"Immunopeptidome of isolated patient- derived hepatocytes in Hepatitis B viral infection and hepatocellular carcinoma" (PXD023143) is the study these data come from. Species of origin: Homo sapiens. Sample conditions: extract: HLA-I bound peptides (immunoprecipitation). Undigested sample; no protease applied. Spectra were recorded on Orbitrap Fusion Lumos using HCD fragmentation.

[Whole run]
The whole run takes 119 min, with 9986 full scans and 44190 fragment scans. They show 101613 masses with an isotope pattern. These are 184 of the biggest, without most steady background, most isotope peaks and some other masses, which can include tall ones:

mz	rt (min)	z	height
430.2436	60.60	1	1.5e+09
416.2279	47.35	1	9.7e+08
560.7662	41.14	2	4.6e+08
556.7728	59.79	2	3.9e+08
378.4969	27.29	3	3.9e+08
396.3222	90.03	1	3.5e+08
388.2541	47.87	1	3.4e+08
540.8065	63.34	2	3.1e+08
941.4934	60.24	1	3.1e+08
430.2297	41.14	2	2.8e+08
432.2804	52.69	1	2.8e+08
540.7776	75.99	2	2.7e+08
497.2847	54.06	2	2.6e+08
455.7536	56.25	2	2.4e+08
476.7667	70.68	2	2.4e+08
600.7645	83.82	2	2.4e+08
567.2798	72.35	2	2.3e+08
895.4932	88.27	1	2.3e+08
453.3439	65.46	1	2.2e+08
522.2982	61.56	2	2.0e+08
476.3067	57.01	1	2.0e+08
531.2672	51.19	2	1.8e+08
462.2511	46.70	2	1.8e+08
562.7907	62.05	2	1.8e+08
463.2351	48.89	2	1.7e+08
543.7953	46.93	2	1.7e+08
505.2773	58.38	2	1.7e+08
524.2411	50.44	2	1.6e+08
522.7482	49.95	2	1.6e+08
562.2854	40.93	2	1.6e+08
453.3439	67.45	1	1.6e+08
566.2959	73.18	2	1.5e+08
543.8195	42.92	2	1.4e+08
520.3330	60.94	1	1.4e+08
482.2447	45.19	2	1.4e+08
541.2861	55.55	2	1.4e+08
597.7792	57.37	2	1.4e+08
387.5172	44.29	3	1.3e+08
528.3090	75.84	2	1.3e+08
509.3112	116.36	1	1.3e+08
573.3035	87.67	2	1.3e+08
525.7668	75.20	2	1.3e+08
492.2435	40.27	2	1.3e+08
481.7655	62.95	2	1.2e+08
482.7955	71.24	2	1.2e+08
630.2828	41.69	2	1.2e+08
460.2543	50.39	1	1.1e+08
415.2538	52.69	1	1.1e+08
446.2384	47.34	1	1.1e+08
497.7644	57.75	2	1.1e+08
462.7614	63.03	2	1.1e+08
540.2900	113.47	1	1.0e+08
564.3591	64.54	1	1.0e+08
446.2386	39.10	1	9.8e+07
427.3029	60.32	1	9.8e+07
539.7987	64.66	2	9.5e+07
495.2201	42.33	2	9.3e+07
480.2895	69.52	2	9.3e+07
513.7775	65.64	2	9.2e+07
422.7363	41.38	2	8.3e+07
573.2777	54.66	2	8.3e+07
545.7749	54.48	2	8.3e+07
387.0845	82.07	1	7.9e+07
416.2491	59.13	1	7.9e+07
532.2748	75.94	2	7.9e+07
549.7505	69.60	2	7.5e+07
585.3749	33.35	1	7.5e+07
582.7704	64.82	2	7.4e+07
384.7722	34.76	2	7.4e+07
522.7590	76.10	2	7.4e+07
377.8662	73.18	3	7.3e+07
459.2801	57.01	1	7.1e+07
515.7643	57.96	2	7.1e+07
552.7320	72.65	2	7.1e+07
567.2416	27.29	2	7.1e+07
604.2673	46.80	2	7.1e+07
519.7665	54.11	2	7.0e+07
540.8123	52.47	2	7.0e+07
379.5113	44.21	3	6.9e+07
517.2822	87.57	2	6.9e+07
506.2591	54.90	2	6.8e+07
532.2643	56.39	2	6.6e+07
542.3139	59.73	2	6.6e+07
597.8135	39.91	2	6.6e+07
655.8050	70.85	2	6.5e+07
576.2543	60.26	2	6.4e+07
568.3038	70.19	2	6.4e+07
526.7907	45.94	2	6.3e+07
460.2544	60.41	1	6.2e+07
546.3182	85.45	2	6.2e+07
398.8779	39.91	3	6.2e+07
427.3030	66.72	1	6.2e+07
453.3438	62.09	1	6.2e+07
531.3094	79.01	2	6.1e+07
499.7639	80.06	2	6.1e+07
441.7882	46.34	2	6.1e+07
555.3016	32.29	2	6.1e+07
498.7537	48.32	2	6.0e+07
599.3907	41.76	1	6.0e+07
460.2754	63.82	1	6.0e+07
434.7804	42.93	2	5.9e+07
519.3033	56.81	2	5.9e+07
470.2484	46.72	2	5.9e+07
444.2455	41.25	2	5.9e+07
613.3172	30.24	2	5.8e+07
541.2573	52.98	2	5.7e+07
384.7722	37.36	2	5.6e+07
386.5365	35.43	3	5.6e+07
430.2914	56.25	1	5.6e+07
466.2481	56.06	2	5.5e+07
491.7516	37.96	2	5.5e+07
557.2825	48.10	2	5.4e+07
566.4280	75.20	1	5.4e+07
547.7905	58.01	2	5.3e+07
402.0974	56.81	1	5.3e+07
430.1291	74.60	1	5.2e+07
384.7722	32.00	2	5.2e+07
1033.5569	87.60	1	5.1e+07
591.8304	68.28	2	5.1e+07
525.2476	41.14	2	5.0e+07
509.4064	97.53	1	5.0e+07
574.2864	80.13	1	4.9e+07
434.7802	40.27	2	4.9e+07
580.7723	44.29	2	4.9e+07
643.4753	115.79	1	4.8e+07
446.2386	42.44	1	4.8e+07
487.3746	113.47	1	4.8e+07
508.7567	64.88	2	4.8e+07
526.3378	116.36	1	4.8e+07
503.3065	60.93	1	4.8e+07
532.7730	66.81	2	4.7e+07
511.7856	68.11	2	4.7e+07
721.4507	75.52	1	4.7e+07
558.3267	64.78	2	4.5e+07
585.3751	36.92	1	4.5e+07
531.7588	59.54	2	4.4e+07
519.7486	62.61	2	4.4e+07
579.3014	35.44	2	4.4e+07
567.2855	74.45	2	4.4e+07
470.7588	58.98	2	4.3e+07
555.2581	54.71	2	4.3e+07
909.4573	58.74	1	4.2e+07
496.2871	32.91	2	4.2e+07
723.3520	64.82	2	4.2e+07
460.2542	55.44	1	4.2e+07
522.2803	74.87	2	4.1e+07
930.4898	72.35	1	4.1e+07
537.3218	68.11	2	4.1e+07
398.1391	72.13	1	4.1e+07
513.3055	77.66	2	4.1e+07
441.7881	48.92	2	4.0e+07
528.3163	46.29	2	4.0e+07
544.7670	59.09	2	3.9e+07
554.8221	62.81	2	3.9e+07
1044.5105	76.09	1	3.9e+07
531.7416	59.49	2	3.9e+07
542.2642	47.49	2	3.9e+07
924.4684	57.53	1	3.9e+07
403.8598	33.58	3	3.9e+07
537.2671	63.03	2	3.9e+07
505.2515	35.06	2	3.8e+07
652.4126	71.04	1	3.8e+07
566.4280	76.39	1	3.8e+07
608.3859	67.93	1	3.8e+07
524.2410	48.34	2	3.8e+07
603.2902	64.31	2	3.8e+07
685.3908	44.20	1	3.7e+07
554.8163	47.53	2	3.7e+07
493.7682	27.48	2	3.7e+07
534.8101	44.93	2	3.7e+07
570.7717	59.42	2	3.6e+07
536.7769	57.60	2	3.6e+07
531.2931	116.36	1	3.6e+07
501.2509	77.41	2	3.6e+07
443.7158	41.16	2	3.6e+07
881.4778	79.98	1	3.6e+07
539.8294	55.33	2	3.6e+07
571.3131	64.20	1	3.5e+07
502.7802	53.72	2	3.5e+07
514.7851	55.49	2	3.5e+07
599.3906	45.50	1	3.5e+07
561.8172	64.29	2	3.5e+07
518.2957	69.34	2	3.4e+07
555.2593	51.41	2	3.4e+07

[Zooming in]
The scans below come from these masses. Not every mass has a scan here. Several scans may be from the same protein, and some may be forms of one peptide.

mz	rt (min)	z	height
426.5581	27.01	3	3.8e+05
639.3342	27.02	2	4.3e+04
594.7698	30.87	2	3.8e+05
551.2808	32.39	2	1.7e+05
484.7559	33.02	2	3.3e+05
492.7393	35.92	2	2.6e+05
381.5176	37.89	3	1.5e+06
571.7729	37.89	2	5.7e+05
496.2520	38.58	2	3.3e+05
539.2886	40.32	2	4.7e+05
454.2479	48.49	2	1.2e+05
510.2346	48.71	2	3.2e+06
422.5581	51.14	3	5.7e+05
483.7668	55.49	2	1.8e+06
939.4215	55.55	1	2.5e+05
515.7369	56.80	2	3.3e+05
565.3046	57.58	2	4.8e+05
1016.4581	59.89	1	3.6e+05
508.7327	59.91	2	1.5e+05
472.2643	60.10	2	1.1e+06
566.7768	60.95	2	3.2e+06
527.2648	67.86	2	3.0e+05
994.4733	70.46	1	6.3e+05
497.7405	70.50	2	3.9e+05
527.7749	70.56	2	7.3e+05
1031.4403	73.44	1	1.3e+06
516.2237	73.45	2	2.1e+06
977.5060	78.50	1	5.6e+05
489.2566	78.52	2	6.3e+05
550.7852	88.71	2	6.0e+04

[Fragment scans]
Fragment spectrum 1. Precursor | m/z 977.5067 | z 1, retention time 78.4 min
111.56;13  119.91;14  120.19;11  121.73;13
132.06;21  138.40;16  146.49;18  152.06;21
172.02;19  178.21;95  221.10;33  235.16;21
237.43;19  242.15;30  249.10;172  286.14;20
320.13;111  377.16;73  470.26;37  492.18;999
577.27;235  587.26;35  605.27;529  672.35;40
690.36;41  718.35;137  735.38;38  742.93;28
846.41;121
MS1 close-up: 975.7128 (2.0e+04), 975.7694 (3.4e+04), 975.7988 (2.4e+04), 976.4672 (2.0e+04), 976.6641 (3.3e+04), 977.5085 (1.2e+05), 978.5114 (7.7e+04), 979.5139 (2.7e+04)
Proposed sequence: [-17.0265]-QHAGDLLQL
Estimated confidence: very strong
Source protein: Protein NYNRIN (NYNRIN, Q9P2P1)
Interpreted peaks: 221.10: a2 | 242.15: y2-H2O | 249.10: b2 | 286.14: internal GDL | 320.13: b3 | 377.16: b4 | 470.26: internal DLLQ | 492.18: b5 | 577.27: a6 | 587.26: b6-H2O | 605.27: b6 | 690.36: a7 | 718.35: b7 | 846.41: b8

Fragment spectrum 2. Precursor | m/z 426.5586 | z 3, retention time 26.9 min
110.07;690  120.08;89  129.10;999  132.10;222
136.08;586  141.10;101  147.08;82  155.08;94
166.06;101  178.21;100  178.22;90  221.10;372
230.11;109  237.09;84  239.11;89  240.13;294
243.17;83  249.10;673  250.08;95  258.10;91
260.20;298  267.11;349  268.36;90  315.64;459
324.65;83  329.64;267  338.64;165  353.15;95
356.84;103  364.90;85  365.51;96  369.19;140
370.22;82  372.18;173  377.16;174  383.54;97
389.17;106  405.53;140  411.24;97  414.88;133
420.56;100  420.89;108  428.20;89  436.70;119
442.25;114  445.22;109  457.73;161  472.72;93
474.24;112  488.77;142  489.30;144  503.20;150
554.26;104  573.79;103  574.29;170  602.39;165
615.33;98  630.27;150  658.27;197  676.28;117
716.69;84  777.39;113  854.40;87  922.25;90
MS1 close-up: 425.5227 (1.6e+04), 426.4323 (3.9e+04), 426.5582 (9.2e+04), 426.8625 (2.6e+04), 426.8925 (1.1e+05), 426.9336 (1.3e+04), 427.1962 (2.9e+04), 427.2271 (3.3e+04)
Proposed sequence: EHQGSHLTQKL
Estimated confidence: very strong
Source protein: Zinc finger protein 304 (ZNF304, Q9HCX3)
Interpreted peaks: 110.07: immonium H | 132.10: y1 | 239.11: a2 | 243.17: y2-NH3 | 249.10: b2-H2O | 260.20: y2 | 267.11: b2 | 329.64: b6-H2O 2+ | 338.64: b6 2+ | 370.22: y6 2+ | 377.16: b3-H2O | 383.54: y10 3+ | 420.56: precursor-H2O 3+ | 420.89: precursor-NH3 3+ | 436.70: b8-H2O 2+ | 442.25: y8 2+ | 489.30: y4 | 573.79: b10 2+ | 602.39: y5 | 658.27: b6-H2O | 676.28: b6

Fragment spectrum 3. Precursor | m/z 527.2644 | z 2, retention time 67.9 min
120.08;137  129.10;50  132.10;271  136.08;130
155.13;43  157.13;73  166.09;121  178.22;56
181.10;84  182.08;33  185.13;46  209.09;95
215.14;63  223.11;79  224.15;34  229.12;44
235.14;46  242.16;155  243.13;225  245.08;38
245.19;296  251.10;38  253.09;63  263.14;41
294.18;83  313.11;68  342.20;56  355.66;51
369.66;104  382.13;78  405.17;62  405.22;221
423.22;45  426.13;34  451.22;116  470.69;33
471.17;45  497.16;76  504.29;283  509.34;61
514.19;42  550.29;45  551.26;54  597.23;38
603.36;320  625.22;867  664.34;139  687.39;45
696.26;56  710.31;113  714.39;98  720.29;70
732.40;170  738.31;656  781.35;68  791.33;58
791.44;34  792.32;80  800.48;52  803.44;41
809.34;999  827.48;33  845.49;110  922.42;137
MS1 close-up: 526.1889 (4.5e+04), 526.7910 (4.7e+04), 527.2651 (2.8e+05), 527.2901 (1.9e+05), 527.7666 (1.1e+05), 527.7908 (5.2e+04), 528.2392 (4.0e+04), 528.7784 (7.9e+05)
Proposed sequence: DHEDQIALL
Estimated confidence: very strong
Source protein: Bile acid receptor (NR1H4, Q96RI1)
Interpreted peaks: 132.10: y1 | 157.13: internal IA-CO | 185.13: internal IA | 245.08: internal ED | 245.19: y2 | 253.09: b2 | 313.11: b5 2+ | 369.66: b6 2+ | 382.13: b3 | 405.17: b7 2+ | 497.16: b4 | 597.23: a5 | 625.22: b5 | 710.31: a6 | 720.29: b6-H2O | 738.31: b6 | 781.35: a7 | 791.33: b7-H2O | 792.32: b7-NH3 | 809.34: b7 | 922.42: b8

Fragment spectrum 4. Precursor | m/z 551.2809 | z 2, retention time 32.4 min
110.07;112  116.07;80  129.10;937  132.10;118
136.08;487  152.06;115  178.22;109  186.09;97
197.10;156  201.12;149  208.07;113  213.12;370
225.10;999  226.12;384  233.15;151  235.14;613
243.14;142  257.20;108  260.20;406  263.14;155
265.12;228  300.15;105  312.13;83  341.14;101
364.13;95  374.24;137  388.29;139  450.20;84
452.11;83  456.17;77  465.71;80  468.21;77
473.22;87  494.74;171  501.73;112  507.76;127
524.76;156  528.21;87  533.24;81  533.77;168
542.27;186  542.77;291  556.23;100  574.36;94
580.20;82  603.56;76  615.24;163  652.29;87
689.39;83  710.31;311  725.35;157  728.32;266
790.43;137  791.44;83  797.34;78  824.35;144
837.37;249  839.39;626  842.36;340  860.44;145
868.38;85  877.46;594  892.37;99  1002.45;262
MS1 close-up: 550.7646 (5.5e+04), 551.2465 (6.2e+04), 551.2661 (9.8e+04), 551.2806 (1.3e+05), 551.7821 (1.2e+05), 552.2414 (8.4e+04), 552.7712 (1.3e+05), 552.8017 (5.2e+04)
Proposed sequence: SHSTDSLNKI
Estimated confidence: very strong
Source protein: A-kinase anchor protein 13 (AKAP13, Q12802)
Interpreted peaks: 110.07: immonium H | 132.10: y1 | 197.10: a2 | 225.10: b2 | 260.20: y2 | 312.13: b3 | 374.24: y3 | 507.76: y9 2+ | 528.21: b5 | 542.27: precursor-H2O 2+ | 574.36: y5 | 615.24: b6 | 710.31: b7-H2O | 728.32: b7 | 790.43: y7 | 824.35: b8-H2O | 842.36: b8 | 860.44: y8-NH3 | 877.46: y8

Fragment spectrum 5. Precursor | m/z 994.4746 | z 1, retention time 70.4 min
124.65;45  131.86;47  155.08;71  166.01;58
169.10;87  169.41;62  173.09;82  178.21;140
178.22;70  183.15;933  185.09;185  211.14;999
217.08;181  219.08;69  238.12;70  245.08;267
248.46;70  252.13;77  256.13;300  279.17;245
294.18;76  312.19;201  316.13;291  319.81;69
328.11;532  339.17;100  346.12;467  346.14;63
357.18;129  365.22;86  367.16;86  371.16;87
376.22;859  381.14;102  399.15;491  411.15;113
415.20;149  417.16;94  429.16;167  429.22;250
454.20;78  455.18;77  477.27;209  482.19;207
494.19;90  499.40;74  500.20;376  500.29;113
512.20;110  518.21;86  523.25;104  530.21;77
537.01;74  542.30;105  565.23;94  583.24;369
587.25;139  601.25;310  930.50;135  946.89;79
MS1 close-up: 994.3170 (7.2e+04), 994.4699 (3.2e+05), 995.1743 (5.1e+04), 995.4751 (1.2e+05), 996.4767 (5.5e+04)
Proposed sequence: DETATTPIF
Estimated confidence: very strong
Source protein: A-kinase anchor protein 13 (AKAP13, Q12802)
Interpreted peaks: 217.08: a2 | 245.08: b2 | 279.17: y2 | 294.18: internal TPI-H2O | 312.19: internal TPI | 346.12: b3 | 376.22: y3 | 399.15: b4-H2O | 417.16: b4 | 477.27: y4 | 500.20: b5-H2O | 518.21: b5 | 601.25: b6-H2O

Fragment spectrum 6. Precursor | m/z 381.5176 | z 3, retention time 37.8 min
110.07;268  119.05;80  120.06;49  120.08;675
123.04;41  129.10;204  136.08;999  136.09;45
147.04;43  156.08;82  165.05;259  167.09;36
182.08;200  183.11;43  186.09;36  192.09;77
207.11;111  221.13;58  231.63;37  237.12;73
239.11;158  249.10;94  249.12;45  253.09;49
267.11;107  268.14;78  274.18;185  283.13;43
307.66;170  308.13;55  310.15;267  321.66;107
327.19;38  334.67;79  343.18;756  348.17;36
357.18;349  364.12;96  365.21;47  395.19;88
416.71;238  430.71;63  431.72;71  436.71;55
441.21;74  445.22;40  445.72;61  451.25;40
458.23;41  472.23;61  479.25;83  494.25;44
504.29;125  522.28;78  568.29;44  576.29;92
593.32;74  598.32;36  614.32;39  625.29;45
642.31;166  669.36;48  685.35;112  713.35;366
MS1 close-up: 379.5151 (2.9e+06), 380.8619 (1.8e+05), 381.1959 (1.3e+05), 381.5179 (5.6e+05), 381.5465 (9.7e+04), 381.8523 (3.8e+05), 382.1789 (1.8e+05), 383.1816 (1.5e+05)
Proposed sequence: AYRQGHFTY
Estimated confidence: very strong
Source protein: Structural maintenance of chromosomes protein 6 (SMC6, Q96SB8)
Interpreted peaks: 110.07: immonium H | 120.08: immonium F | 136.08: immonium Y | 182.08: y1 | 207.11: a2 | 283.13: y2 | 348.17: b6-H2O 2+ | 357.18: b6 2+ | 430.71: b7 2+ | 445.72: y7-H2O 2+ | 472.23: b8-H2O 2+ | 479.25: internal RQGH | 576.29: b5 | 685.35: a6 | 713.35: b6

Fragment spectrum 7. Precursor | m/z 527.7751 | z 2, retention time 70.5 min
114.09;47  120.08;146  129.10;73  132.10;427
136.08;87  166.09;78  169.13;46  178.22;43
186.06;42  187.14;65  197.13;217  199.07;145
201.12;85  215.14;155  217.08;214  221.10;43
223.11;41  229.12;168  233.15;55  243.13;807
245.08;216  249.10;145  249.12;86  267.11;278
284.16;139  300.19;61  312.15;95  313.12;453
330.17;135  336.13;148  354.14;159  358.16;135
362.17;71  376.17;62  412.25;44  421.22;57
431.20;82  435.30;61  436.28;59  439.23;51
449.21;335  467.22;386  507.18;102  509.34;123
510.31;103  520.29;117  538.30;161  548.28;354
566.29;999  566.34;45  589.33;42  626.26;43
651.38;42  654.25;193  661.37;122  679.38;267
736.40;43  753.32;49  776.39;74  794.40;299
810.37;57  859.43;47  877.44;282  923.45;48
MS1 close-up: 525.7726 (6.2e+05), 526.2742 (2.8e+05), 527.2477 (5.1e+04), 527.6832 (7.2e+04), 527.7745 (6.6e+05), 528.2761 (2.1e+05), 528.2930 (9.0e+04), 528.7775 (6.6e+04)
Proposed sequence: IDHTVLDEL
Estimated confidence: very strong
Source protein: Cyclin-dependent kinase-like 3 (CDKL3, Q8IVW4)
Interpreted peaks: 114.09: y1-H2O | 132.10: y1 | 201.12: a2 | 217.08: internal DE-CO | 229.12: b2 | 243.13: y2-H2O | 245.08: internal DE | 336.13: internal DHT-H2O | 354.14: internal DHT | 358.16: y3-H2O | 376.17: y3 | 439.23: a4 | 449.21: b4-H2O | 467.22: b4 | 538.30: a5 | 548.28: b5-H2O | 566.29: b5 | 651.38: a6 | 661.37: b6-H2O | 679.38: b6 | 776.39: b7-H2O | 794.40: b7 | 923.45: b8

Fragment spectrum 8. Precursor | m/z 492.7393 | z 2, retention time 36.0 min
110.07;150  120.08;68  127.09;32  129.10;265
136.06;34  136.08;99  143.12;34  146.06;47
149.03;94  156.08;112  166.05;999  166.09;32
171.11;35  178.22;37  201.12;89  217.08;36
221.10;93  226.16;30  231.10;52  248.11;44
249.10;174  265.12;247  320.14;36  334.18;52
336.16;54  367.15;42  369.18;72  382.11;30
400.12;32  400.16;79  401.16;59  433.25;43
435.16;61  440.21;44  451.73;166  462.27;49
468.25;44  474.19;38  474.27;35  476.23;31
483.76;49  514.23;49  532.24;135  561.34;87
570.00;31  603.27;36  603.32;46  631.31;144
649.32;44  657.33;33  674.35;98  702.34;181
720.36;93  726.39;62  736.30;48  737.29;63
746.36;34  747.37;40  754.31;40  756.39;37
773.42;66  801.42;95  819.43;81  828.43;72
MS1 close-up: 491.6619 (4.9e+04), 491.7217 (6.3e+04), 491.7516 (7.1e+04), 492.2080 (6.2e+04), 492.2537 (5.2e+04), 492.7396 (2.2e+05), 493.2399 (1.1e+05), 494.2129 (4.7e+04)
Proposed sequence: EEKYVAVM[+15.9949]
Estimated confidence: strong
Source protein: Dual E2 ubiquitin-conjugating enzyme/E3 ubiquitin-protein ligase BIRC6 (BIRC6, Q9NR09)
Interpreted peaks: 136.08: immonium Y | 143.12: internal VA-CO | 166.05: y1 | 171.11: internal VA | 201.12: y2-CH4SO | 231.10: a2 | 265.12: y2 | 334.18: internal YVA | 336.16: y3 | 369.18: b3-H2O | 433.25: internal YVAV | 462.27: internal KYVA | 532.24: b4-H2O | 631.31: b5-H2O | 649.32: b5 | 702.34: b6-H2O | 720.36: b6 | 726.39: y6 | 801.42: b7-H2O | 819.43: b7

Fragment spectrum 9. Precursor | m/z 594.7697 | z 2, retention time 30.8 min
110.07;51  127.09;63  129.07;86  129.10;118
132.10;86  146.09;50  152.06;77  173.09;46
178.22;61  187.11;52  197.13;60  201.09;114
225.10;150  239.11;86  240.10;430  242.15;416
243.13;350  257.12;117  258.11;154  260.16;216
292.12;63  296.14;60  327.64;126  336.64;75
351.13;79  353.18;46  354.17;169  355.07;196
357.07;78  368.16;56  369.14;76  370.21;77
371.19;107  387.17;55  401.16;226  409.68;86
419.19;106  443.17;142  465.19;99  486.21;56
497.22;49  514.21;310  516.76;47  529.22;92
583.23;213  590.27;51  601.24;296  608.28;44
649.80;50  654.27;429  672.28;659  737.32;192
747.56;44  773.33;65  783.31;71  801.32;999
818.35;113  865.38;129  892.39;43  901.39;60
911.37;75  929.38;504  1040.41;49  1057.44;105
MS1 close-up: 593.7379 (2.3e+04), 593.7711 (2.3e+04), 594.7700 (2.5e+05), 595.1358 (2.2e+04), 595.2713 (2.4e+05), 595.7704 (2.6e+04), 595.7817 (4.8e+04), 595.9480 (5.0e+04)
Proposed sequence: SHAM[+15.9949]ASAEQQL
Estimated confidence: very strong
Source protein: Dual E2 ubiquitin-conjugating enzyme/E3 ubiquitin-protein ligase BIRC6 (BIRC6, Q9NR09)
Interpreted peaks: 110.07: immonium H | 132.10: y1 | 173.09: internal AE-CO | 201.09: internal AE | 225.10: b2 | 240.10: internal EQ-H2O | 242.15: y2-H2O | 243.13: y2-NH3 | 257.12: internal QQ | 258.11: internal EQ | 260.16: y2 | 292.12: b6-H2O 2+ | 296.14: b3 | 327.64: b7-H2O 2+ | 336.64: b7 2+ | 370.21: y3-H2O | 371.19: y3-NH3 | 401.16: b8 2+ | 443.17: b4 | 465.19: b9 2+ | 486.21: a5 | 514.21: b5 | 529.22: b10 2+ | 583.23: b6-H2O | 601.24: b6 | 608.28: b7-CH4SO | 654.27: b7-H2O | 672.28: b7 | 737.32: b8-CH4SO | 773.33: a8 | 783.31: b8-H2O | 801.32: b8 | 865.38: b9-CH4SO | 901.39: a9 | 911.37: b9-H2O | 929.38: b9 | 1040.41: b10-NH3 | 1057.44: b10

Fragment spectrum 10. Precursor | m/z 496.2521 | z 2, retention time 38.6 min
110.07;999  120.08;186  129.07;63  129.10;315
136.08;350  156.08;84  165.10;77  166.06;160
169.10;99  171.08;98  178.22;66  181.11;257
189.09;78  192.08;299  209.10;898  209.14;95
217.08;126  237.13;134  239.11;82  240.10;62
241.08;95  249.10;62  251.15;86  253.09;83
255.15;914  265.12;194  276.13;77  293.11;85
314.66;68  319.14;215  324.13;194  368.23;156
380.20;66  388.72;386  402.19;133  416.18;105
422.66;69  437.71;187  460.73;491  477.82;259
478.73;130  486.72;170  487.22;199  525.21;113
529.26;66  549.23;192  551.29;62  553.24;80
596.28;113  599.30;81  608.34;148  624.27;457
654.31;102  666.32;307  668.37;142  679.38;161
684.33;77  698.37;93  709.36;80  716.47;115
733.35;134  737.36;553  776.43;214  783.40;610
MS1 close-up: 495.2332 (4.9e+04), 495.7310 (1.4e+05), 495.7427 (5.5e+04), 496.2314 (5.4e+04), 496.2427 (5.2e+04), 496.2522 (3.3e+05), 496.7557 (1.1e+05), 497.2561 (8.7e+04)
Proposed sequence: AHDSNVLHV
Estimated confidence: very strong
Source protein: WD repeat-containing protein 41 (WDR41, Q9HAD4)
Interpreted peaks: 110.07: immonium H | 181.11: a2 | 209.10: b2 | 237.13: y2-H2O | 251.15: internal LH | 253.09: internal HD | 255.15: y2 | 324.13: b3 | 368.23: y3 | 416.18: internal DSNV | 437.71: b8 2+ | 460.73: y8 2+ | 525.21: b5 | 596.28: a6 | 624.27: b6 | 668.37: y6 | 709.36: a7 | 737.36: b7 | 783.40: y7

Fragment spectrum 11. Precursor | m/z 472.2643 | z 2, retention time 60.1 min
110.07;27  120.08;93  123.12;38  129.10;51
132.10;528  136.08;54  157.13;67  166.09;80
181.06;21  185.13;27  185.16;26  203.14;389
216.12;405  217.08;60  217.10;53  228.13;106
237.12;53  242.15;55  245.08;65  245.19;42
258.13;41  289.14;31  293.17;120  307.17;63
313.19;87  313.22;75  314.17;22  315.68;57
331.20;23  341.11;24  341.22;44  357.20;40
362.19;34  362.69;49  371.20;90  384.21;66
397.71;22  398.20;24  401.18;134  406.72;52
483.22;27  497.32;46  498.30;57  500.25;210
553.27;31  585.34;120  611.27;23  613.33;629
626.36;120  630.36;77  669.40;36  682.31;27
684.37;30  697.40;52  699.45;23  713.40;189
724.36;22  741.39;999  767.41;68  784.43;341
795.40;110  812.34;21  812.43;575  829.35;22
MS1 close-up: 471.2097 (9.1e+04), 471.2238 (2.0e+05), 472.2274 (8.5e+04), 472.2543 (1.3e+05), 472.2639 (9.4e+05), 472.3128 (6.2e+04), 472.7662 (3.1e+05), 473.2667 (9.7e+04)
Proposed sequence: DERVLQAL
Estimated confidence: very strong
Source protein: Structural maintenance of chromosomes protein 6 (SMC6, Q96SB8)
Interpreted peaks: 132.10: y1 | 185.13: y2-H2O | 203.14: y2 | 217.08: a2 | 242.15: internal LQ | 245.08: b2 | 307.17: b5 2+ | 313.19: y3-H2O | 314.17: y3-NH3 | 331.20: y3 | 341.22: internal VLQ | 362.19: b6-H2O 2+ | 362.69: b6-NH3 2+ | 371.20: b6 2+ | 397.71: b7-H2O 2+ | 398.20: b7-NH3 2+ | 401.18: b3 | 406.72: b7 2+ | 483.22: b4-NH3 | 497.32: internal RVLQ | 498.30: internal ERVL | 500.25: b4 | 585.34: a5 | 613.33: b5 | 699.45: y6 | 713.40: a6 | 724.36: b6-NH3 | 741.39: b6 | 784.43: a7 | 795.40: b7-NH3 | 812.43: b7

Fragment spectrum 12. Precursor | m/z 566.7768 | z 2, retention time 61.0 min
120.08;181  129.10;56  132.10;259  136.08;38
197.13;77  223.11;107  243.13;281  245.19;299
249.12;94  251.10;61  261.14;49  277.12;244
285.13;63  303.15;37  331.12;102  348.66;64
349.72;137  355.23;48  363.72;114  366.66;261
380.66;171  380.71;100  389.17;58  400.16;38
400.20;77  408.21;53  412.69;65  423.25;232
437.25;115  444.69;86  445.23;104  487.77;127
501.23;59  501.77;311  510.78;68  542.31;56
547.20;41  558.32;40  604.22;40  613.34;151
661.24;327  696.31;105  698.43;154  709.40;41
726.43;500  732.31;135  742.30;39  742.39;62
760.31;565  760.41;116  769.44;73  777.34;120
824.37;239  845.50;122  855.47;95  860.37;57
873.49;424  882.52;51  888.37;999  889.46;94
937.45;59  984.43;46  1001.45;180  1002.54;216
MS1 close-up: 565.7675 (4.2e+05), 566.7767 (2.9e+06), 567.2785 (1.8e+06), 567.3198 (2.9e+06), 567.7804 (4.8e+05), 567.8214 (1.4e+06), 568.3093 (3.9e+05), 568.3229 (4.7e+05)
Proposed sequence: FHDM[+15.9949]GGVQLI
Estimated confidence: very strong
Source protein: Dual E2 ubiquitin-conjugating enzyme/E3 ubiquitin-protein ligase BIRC6 (BIRC6, Q9NR09)
Interpreted peaks: 120.08: immonium F | 132.10: y1 | 245.19: y2 | 285.13: b2 | 331.12: b6 2+ | 355.23: y3-H2O | 380.66: b7 2+ | 400.16: b3 | 444.69: b8 2+ | 501.23: b9 2+ | 547.20: b4 | 604.22: b5 | 661.24: b6 | 696.31: b7-CH4SO | 732.31: a7 | 742.30: b7-H2O | 760.31: b7 | 824.37: b8-CH4SO | 860.37: a8 | 888.37: b8 | 937.45: b9-CH4SO | 984.43: b9-NH3 | 1001.45: b9

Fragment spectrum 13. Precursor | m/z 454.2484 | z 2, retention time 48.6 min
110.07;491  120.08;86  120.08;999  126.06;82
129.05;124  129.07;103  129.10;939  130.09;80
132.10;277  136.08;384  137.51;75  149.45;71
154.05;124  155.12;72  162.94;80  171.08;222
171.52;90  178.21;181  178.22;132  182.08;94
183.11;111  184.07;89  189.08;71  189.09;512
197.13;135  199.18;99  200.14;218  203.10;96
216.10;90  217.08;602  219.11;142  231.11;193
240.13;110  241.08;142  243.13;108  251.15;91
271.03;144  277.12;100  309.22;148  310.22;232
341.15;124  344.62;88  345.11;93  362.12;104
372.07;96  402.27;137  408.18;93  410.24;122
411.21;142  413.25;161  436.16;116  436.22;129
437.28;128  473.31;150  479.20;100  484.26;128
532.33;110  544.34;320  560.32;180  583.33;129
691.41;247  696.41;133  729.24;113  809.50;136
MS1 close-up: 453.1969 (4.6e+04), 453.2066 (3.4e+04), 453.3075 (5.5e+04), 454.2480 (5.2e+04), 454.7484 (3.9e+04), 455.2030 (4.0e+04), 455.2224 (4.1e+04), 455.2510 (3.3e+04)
Proposed sequence: SEFAAKAAL
Estimated confidence: very strong
Source protein: 3-ketoacyl-CoA thiolase, mitochondrial (ACAA2, P42765)
Interpreted peaks: 120.08: immonium F | 132.10: y1 | 189.09: a2 | 217.08: b2 | 402.27: y4 | 473.31: y5 | 544.34: y6 | 691.41: y7

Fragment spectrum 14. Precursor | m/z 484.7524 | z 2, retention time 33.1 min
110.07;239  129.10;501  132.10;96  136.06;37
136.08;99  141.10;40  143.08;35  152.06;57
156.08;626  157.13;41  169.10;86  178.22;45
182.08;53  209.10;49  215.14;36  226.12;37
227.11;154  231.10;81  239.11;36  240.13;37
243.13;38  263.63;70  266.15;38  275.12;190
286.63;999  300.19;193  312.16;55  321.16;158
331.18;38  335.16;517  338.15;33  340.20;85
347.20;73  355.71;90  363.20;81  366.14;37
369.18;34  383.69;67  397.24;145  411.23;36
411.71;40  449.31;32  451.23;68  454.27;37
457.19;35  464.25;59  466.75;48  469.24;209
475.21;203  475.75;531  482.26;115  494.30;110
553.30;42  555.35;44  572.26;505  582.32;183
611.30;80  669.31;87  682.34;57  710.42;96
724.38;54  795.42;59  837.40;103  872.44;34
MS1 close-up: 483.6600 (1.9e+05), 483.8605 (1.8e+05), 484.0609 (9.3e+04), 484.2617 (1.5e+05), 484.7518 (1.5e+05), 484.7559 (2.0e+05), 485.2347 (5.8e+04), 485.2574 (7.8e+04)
Proposed sequence: HHAEPPPAL
Estimated confidence: very strong
Source protein: Zinc finger protein 319 (ZNF319, Q9P2F9)
Interpreted peaks: 110.07: immonium H | 132.10: y1 | 141.10: internal PA-CO | 169.10: internal PA | 209.10: internal HA | 266.15: internal PPA | 275.12: b2 | 286.63: b5 2+ | 300.19: y3 | 335.16: b6 2+ | 338.15: internal HAE | 363.20: internal PPPA | 383.69: b7 2+ | 397.24: y4 | 457.19: b4-H2O | 475.21: b4 | 475.75: precursor-H2O 2+ | 494.30: y5 | 572.26: b5 | 669.31: b6 | 837.40: b8

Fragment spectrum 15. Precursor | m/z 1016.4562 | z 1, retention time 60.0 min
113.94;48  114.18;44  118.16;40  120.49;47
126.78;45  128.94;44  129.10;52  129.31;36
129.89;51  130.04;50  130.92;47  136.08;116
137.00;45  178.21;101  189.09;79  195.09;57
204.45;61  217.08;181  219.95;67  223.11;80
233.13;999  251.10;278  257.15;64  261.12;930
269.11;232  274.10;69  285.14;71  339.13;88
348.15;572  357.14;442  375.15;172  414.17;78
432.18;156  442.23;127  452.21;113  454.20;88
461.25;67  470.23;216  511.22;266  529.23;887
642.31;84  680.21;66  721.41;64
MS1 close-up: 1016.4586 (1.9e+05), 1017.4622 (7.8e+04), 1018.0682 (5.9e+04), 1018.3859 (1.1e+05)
Proposed sequence: SEGTLPYSY
Estimated confidence: very strong
Source protein: Protocadherin gamma-B1 (PCDHGB1, Q9Y5G3) (or a close relative)
Interpreted peaks: 136.08: immonium Y | 189.09: a2 | 217.08: b2 | 251.10: y2-H2O | 269.11: y2 | 274.10: b3 | 348.15: internal PYS | 357.14: b4-H2O | 375.15: b4 | 414.17: y3-H2O | 432.18: y3 | 470.23: b5-H2O | 511.22: y4-H2O | 529.23: y4 | 642.31: y5

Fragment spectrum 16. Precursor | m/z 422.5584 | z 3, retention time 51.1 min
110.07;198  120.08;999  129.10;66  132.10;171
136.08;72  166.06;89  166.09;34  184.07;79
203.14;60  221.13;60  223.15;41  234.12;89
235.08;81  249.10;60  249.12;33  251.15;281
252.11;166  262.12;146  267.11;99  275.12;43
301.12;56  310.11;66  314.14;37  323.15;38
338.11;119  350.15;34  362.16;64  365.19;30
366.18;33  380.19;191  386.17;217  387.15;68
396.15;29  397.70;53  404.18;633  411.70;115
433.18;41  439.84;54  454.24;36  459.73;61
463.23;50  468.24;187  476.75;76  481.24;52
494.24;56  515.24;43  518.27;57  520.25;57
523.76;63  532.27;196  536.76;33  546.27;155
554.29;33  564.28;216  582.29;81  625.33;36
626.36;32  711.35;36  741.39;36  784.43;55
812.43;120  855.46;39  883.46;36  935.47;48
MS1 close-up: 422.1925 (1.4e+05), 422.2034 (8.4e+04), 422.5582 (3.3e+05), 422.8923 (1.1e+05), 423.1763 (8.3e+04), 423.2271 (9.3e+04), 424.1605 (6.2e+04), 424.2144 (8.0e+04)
Against scan 11, the neutral mass is about 322.14 Da heavier. The peaks in common include scan 11's y1 and y2. Shifted by that mass, divided by the ion's charge: scan 11's b5 to 935.47 (b8 here), b5 2+ to 468.24 (b8 2+ here), b6 2+ to 532.27 (b9 2+ here).
Proposed sequence: NHADERVLQAL
Estimated confidence: very strong
Source protein: Structural maintenance of chromosomes protein 6 (SMC6, Q96SB8)
Interpreted peaks: 110.07: immonium H | 132.10: y1 | 203.14: y2 | 235.08: b2-NH3 | 252.11: b2 | 323.15: b3 | 362.16: b6 2+ | 411.70: b7 2+ | 459.73: b8-NH3 2+ | 468.24: b8 2+ | 523.76: b9-NH3 2+ | 532.27: b9 2+ | 935.47: b8

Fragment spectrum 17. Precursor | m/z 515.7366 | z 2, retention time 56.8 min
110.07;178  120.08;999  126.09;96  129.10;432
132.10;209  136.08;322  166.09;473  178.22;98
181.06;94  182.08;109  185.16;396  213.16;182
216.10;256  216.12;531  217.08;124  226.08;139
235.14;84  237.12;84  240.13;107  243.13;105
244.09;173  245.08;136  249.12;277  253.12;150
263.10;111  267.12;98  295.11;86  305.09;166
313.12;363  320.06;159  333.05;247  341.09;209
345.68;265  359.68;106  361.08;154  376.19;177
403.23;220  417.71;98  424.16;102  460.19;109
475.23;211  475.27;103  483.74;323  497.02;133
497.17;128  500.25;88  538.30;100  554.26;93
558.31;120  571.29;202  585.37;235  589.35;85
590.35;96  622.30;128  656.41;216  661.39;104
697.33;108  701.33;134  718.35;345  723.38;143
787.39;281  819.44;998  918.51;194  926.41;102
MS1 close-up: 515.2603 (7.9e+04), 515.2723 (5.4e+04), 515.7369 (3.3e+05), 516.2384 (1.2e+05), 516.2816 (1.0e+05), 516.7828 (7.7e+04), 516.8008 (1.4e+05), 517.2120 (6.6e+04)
Proposed sequence: NEKQAFM[+15.9949]F
Estimated confidence: very strong
Source protein: E3 SUMO-protein ligase KIAA1586 (KIAA1586, Q9HCI6)
Interpreted peaks: 120.08: immonium F | 166.09: y1 | 216.10: a2 | 226.08: b2-H2O | 244.09: b2 | 249.12: y2-CH4SO | 295.11: y2-H2O | 313.12: y2 | 359.68: b6 2+ | 460.19: y3 | 475.27: internal KQAF | 483.74: precursor-CH4SO 2+ | 500.25: b4 | 554.26: b5-NH3 | 571.29: b5 | 701.33: b6-NH3 | 718.35: b6 | 723.38: y6-CH4SO | 787.39: y6

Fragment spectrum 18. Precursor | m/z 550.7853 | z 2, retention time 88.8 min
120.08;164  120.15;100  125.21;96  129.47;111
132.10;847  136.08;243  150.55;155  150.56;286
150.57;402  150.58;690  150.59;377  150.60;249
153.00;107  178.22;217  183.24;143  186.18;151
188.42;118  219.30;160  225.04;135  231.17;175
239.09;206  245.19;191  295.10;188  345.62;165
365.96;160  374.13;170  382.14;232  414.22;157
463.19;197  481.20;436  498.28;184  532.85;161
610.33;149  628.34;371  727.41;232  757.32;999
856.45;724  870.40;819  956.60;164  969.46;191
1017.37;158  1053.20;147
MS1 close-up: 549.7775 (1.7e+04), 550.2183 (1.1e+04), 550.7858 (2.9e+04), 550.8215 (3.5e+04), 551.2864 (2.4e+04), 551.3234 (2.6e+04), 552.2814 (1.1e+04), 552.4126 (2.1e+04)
Proposed sequence: DEHVFELVL
Estimated confidence: very strong
Source protein: Dual E2 ubiquitin-conjugating enzyme/E3 ubiquitin-protein ligase BIRC6 (BIRC6, Q9NR09)
Interpreted peaks: 120.08: immonium F | 132.10: y1 | 231.17: y2 | 382.14: b3 | 463.19: b4-H2O | 481.20: b4 | 757.32: b6 | 870.40: b7 | 969.46: b8
Likely also present: YHITLVELL [z=2] - 245.19: y2 | 414.22: b3 | 628.34: b5 | 727.41: b6 | 856.45: b7

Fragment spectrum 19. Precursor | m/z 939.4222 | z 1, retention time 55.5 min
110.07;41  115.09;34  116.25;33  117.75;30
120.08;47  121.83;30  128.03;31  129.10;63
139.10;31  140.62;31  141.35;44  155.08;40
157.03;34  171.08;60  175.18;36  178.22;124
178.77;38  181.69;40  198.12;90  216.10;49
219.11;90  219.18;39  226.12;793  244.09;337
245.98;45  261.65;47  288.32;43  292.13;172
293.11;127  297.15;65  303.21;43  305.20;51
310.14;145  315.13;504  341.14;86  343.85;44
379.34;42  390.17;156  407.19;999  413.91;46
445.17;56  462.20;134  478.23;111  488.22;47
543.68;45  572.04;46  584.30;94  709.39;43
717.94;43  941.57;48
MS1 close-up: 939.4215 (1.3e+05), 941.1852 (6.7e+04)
Proposed sequence: NEAFAPQY
Estimated confidence: very strong
Source protein: 3-ketoacyl-CoA thiolase, mitochondrial (ACAA2, P42765)
Interpreted peaks: 120.08: immonium F | 198.12: internal PQ-CO | 216.10: a2 | 219.11: internal AF | 226.12: internal PQ | 244.09: b2 | 292.13: y2-H2O | 297.15: internal APQ | 310.14: y2 | 315.13: b3 | 407.19: y3 | 445.17: b4-NH3 | 462.20: b4 | 478.23: y4

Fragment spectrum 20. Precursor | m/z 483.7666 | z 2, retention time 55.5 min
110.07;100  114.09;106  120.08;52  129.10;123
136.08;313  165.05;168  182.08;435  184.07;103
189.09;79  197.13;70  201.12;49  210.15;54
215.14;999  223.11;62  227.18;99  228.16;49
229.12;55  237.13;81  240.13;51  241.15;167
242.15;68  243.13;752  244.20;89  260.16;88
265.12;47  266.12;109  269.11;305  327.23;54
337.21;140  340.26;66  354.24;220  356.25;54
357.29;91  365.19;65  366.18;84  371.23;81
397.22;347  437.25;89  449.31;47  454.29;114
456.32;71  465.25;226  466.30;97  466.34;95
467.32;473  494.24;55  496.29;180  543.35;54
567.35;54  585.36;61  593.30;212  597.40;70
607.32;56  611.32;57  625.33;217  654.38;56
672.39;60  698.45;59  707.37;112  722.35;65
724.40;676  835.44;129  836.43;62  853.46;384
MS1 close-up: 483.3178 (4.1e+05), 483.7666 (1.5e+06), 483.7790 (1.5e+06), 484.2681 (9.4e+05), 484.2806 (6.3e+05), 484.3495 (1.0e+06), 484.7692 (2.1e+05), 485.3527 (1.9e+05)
Proposed sequence: LEVEVHQL
Estimated confidence: very strong
Source protein: GRIP and coiled-coil domain-containing protein 1 (GCC1, Q96CN9)
Interpreted peaks: 110.07: immonium H | 114.09: y1-H2O | 201.12: internal EV-CO | 215.14: a2 | 229.12: internal EV | 237.13: internal VH | 240.13: y4-NH3 2+ | 242.15: y2-H2O | 243.13: b2 | 260.16: y2 | 266.12: internal HQ | 365.19: internal VHQ | 366.18: internal EVH | 397.22: y3 | 465.25: internal VEVH | 494.24: internal EVHQ | 496.29: y4 | 607.32: y5-H2O | 625.33: y5 | 707.37: b6 | 724.40: y6

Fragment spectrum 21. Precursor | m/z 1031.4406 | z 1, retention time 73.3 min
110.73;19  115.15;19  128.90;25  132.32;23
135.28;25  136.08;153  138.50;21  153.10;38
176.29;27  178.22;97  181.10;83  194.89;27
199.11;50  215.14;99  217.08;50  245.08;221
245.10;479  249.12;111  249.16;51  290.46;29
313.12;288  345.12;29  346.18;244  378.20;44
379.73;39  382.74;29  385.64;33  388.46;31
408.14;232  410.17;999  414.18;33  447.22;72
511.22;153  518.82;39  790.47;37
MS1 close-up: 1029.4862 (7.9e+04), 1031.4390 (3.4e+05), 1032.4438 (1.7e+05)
Proposed sequence: DEYITPM[+15.9949]F
Estimated confidence: very strong
Source protein: Bile acid receptor (NR1H4, Q96RI1)
Interpreted peaks: 136.08: immonium Y | 181.10: internal TP-H2O | 199.11: internal TP | 215.14: internal IT | 217.08: a2 | 245.08: b2 | 245.10: internal PM[+15.9949] | 249.12: y2-CH4SO | 313.12: y2 | 346.18: y3-CH4SO | 378.20: internal YIT | 408.14: b3 | 410.17: y3 | 447.22: y4-CH4SO | 511.22: y4

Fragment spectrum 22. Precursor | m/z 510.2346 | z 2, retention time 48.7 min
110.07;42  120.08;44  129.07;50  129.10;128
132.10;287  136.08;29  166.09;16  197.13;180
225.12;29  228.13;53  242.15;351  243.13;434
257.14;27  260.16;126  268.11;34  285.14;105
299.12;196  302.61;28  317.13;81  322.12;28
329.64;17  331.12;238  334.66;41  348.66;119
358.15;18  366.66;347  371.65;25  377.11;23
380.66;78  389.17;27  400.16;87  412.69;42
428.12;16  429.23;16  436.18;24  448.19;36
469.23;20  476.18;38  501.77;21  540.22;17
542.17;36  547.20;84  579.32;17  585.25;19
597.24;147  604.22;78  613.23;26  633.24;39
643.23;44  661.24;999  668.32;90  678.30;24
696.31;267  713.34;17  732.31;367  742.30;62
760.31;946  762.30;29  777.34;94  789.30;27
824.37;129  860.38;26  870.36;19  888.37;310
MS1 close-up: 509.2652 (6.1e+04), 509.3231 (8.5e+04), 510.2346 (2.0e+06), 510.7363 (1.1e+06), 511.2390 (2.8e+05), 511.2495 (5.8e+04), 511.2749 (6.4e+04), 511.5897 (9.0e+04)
Compared with scan 12, this peptide measures about 113.08 Da lighter. The peaks in common include that scan's b4, b5, b6, b6 2+, b7, b7 2+, b8 and y1.
Proposed sequence: FHDM[+15.9949]GGVQL
Estimated confidence: very strong
Source protein: Dual E2 ubiquitin-conjugating enzyme/E3 ubiquitin-protein ligase BIRC6 (BIRC6, Q9NR09)
Interpreted peaks: 110.07: immonium H | 120.08: immonium F | 132.10: y1 | 228.13: internal VQ | 242.15: y2-H2O | 243.13: y2-NH3 | 257.14: a2 | 260.16: y2 | 285.14: b2 | 302.61: b5 2+ | 322.12: b6-H2O 2+ | 331.12: b6 2+ | 371.65: b7-H2O 2+ | 377.11: internal DM[+15.9949]GG | 380.66: b7 2+ | 400.16: b3 | 436.18: b8-NH3 2+ | 540.22: b5-CH4SO | 547.20: b4 | 597.24: b6-CH4SO | 604.22: b5 | 633.24: a6 | 643.23: b6-H2O | 661.24: b6 | 696.31: b7-CH4SO | 732.31: a7 | 742.30: b7-H2O | 760.31: b7 | 824.37: b8-CH4SO | 860.38: a8 | 870.36: b8-H2O | 888.37: b8

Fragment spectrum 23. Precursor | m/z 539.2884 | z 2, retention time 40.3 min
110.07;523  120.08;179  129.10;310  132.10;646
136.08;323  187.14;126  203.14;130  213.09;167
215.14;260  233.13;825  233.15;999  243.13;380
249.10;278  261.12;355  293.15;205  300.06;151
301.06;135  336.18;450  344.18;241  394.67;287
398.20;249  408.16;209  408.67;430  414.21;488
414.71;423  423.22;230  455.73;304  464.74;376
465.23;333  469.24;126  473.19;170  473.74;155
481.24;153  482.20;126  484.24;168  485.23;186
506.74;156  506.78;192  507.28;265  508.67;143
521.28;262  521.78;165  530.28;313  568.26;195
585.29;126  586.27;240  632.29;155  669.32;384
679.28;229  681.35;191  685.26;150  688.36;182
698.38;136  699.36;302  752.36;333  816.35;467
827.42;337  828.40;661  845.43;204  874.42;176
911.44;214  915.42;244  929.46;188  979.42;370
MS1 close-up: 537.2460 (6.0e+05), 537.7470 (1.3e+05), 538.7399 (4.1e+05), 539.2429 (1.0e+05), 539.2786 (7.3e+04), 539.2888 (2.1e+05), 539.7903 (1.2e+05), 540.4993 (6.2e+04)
Proposed sequence: QHVHTLETL
Estimated confidence: strong
Source protein: Zinc finger protein 319 (ZNF319, Q9P2F9)
Interpreted peaks: 110.07: immonium H | 132.10: y1 | 215.14: y2-H2O | 233.15: y2 | 243.13: internal LE | 249.10: b2-NH3 | 293.15: b5-H2O 2+ | 344.18: y3-H2O | 414.21: b7-H2O 2+ | 414.71: b7-NH3 2+ | 423.22: b7 2+ | 464.74: b8-H2O 2+ | 465.23: b8-NH3 2+ | 473.74: b8 2+ | 481.24: internal HTLE | 484.24: b4-H2O | 485.23: b4-NH3 | 530.28: precursor-H2O 2+ | 585.29: b5-H2O | 586.27: b5-NH3 | 698.38: b6-H2O | 699.36: b6-NH3 | 827.42: b7-H2O | 828.40: b7-NH3 | 845.43: b7 | 929.46: b8-NH3
Likely also present: PYM[+15.9949]AEAHEL [z=2] - 261.12: b2 | 398.20: y3 | 408.16: b3 | 469.24: y4 | 669.32: y6 | 679.28: b6 | 816.35: y7 | 979.42: y8

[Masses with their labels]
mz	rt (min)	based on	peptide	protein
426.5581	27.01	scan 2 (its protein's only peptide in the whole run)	EHQGSHLTQKL	ZNF304 (rests on one peptide)
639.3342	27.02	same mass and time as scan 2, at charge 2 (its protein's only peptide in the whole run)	EHQGSHLTQKL	ZNF304 (rests on one peptide)
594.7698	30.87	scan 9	SHAM[+15.9949]ASAEQQL	BIRC6
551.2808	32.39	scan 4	SHSTDSLNKI	AKAP13
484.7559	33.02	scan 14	HHAEPPPAL	ZNF319
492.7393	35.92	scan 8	EEKYVAVM[+15.9949]	BIRC6
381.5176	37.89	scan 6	AYRQGHFTY	SMC6
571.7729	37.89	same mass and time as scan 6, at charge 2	AYRQGHFTY	SMC6
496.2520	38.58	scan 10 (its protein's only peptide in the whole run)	AHDSNVLHV	WDR41 (rests on one peptide)
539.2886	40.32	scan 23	QHVHTLETL	ZNF319
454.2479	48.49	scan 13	SEFAAKAAL	ACAA2
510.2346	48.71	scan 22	FHDM[+15.9949]GGVQL	BIRC6
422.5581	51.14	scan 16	NHADERVLQAL	SMC6
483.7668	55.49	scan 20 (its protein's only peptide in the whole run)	LEVEVHQL	GCC1 (rests on one peptide)
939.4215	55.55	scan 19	NEAFAPQY	ACAA2
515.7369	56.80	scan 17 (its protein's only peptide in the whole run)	NEKQAFM[+15.9949]F	KIAA1586 (rests on one peptide)
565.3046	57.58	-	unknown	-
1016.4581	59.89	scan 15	SEGTLPYSY	PCDHGB1 (or a close relative)
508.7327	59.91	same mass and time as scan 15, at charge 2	SEGTLPYSY	PCDHGB1 (or a close relative)
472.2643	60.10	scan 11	DERVLQAL	SMC6
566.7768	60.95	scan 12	FHDM[+15.9949]GGVQLI	BIRC6
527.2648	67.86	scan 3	DHEDQIALL	NR1H4
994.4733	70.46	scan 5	DETATTPIF	AKAP13
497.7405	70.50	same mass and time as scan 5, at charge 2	DETATTPIF	AKAP13
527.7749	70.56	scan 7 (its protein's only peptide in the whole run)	IDHTVLDEL	CDKL3 (rests on one peptide)
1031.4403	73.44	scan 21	DEYITPM[+15.9949]F	NR1H4
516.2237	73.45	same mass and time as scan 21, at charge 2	DEYITPM[+15.9949]F	NR1H4
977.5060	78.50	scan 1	[-17.0265]-QHAGDLLQL	NYNRIN
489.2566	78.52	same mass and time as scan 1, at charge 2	[-17.0265]-QHAGDLLQL	NYNRIN
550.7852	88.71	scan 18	DEHVFELVL	BIRC6

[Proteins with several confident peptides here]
- Scans 3 and 21: 2 peptides of Bile acid receptor (NR1H4, Q96RI1). These scans cover residues 326-334 and 373-380 of its 486 residues.
- Scans 4 and 5: 2 peptides of A-kinase anchor protein 13 (AKAP13, Q12802). These scans cover residues 1882-1890 and 1927-1936 of its 2813 residues.
- Scans 6, 11 and 16: 3 peptides of Structural maintenance of chromosomes protein 6 (SMC6, Q96SB8). These scans cover residues 494-502 and 538-548 of its 1091 residues.
- Scans 8, 9, 12, 18 and 22: 5 peptides of Dual E2 ubiquitin-conjugating enzyme/E3 ubiquitin-protein ligase BIRC6 (BIRC6, Q9NR09). These scans cover residues 1087-1095, 1621-1631, 3098-3107 and 4525-4532 of its 4857 residues.
- Scans 13 and 19: 2 peptides of 3-ketoacyl-CoA thiolase, mitochondrial (ACAA2, P42765). These scans cover residues 33-41 and 320-327 of its 397 residues.
- Scans 14 and 23: 2 peptides of Zinc finger protein 319 (ZNF319, Q9P2F9). These scans cover residues 23-31 and 390-398 of its 582 residues.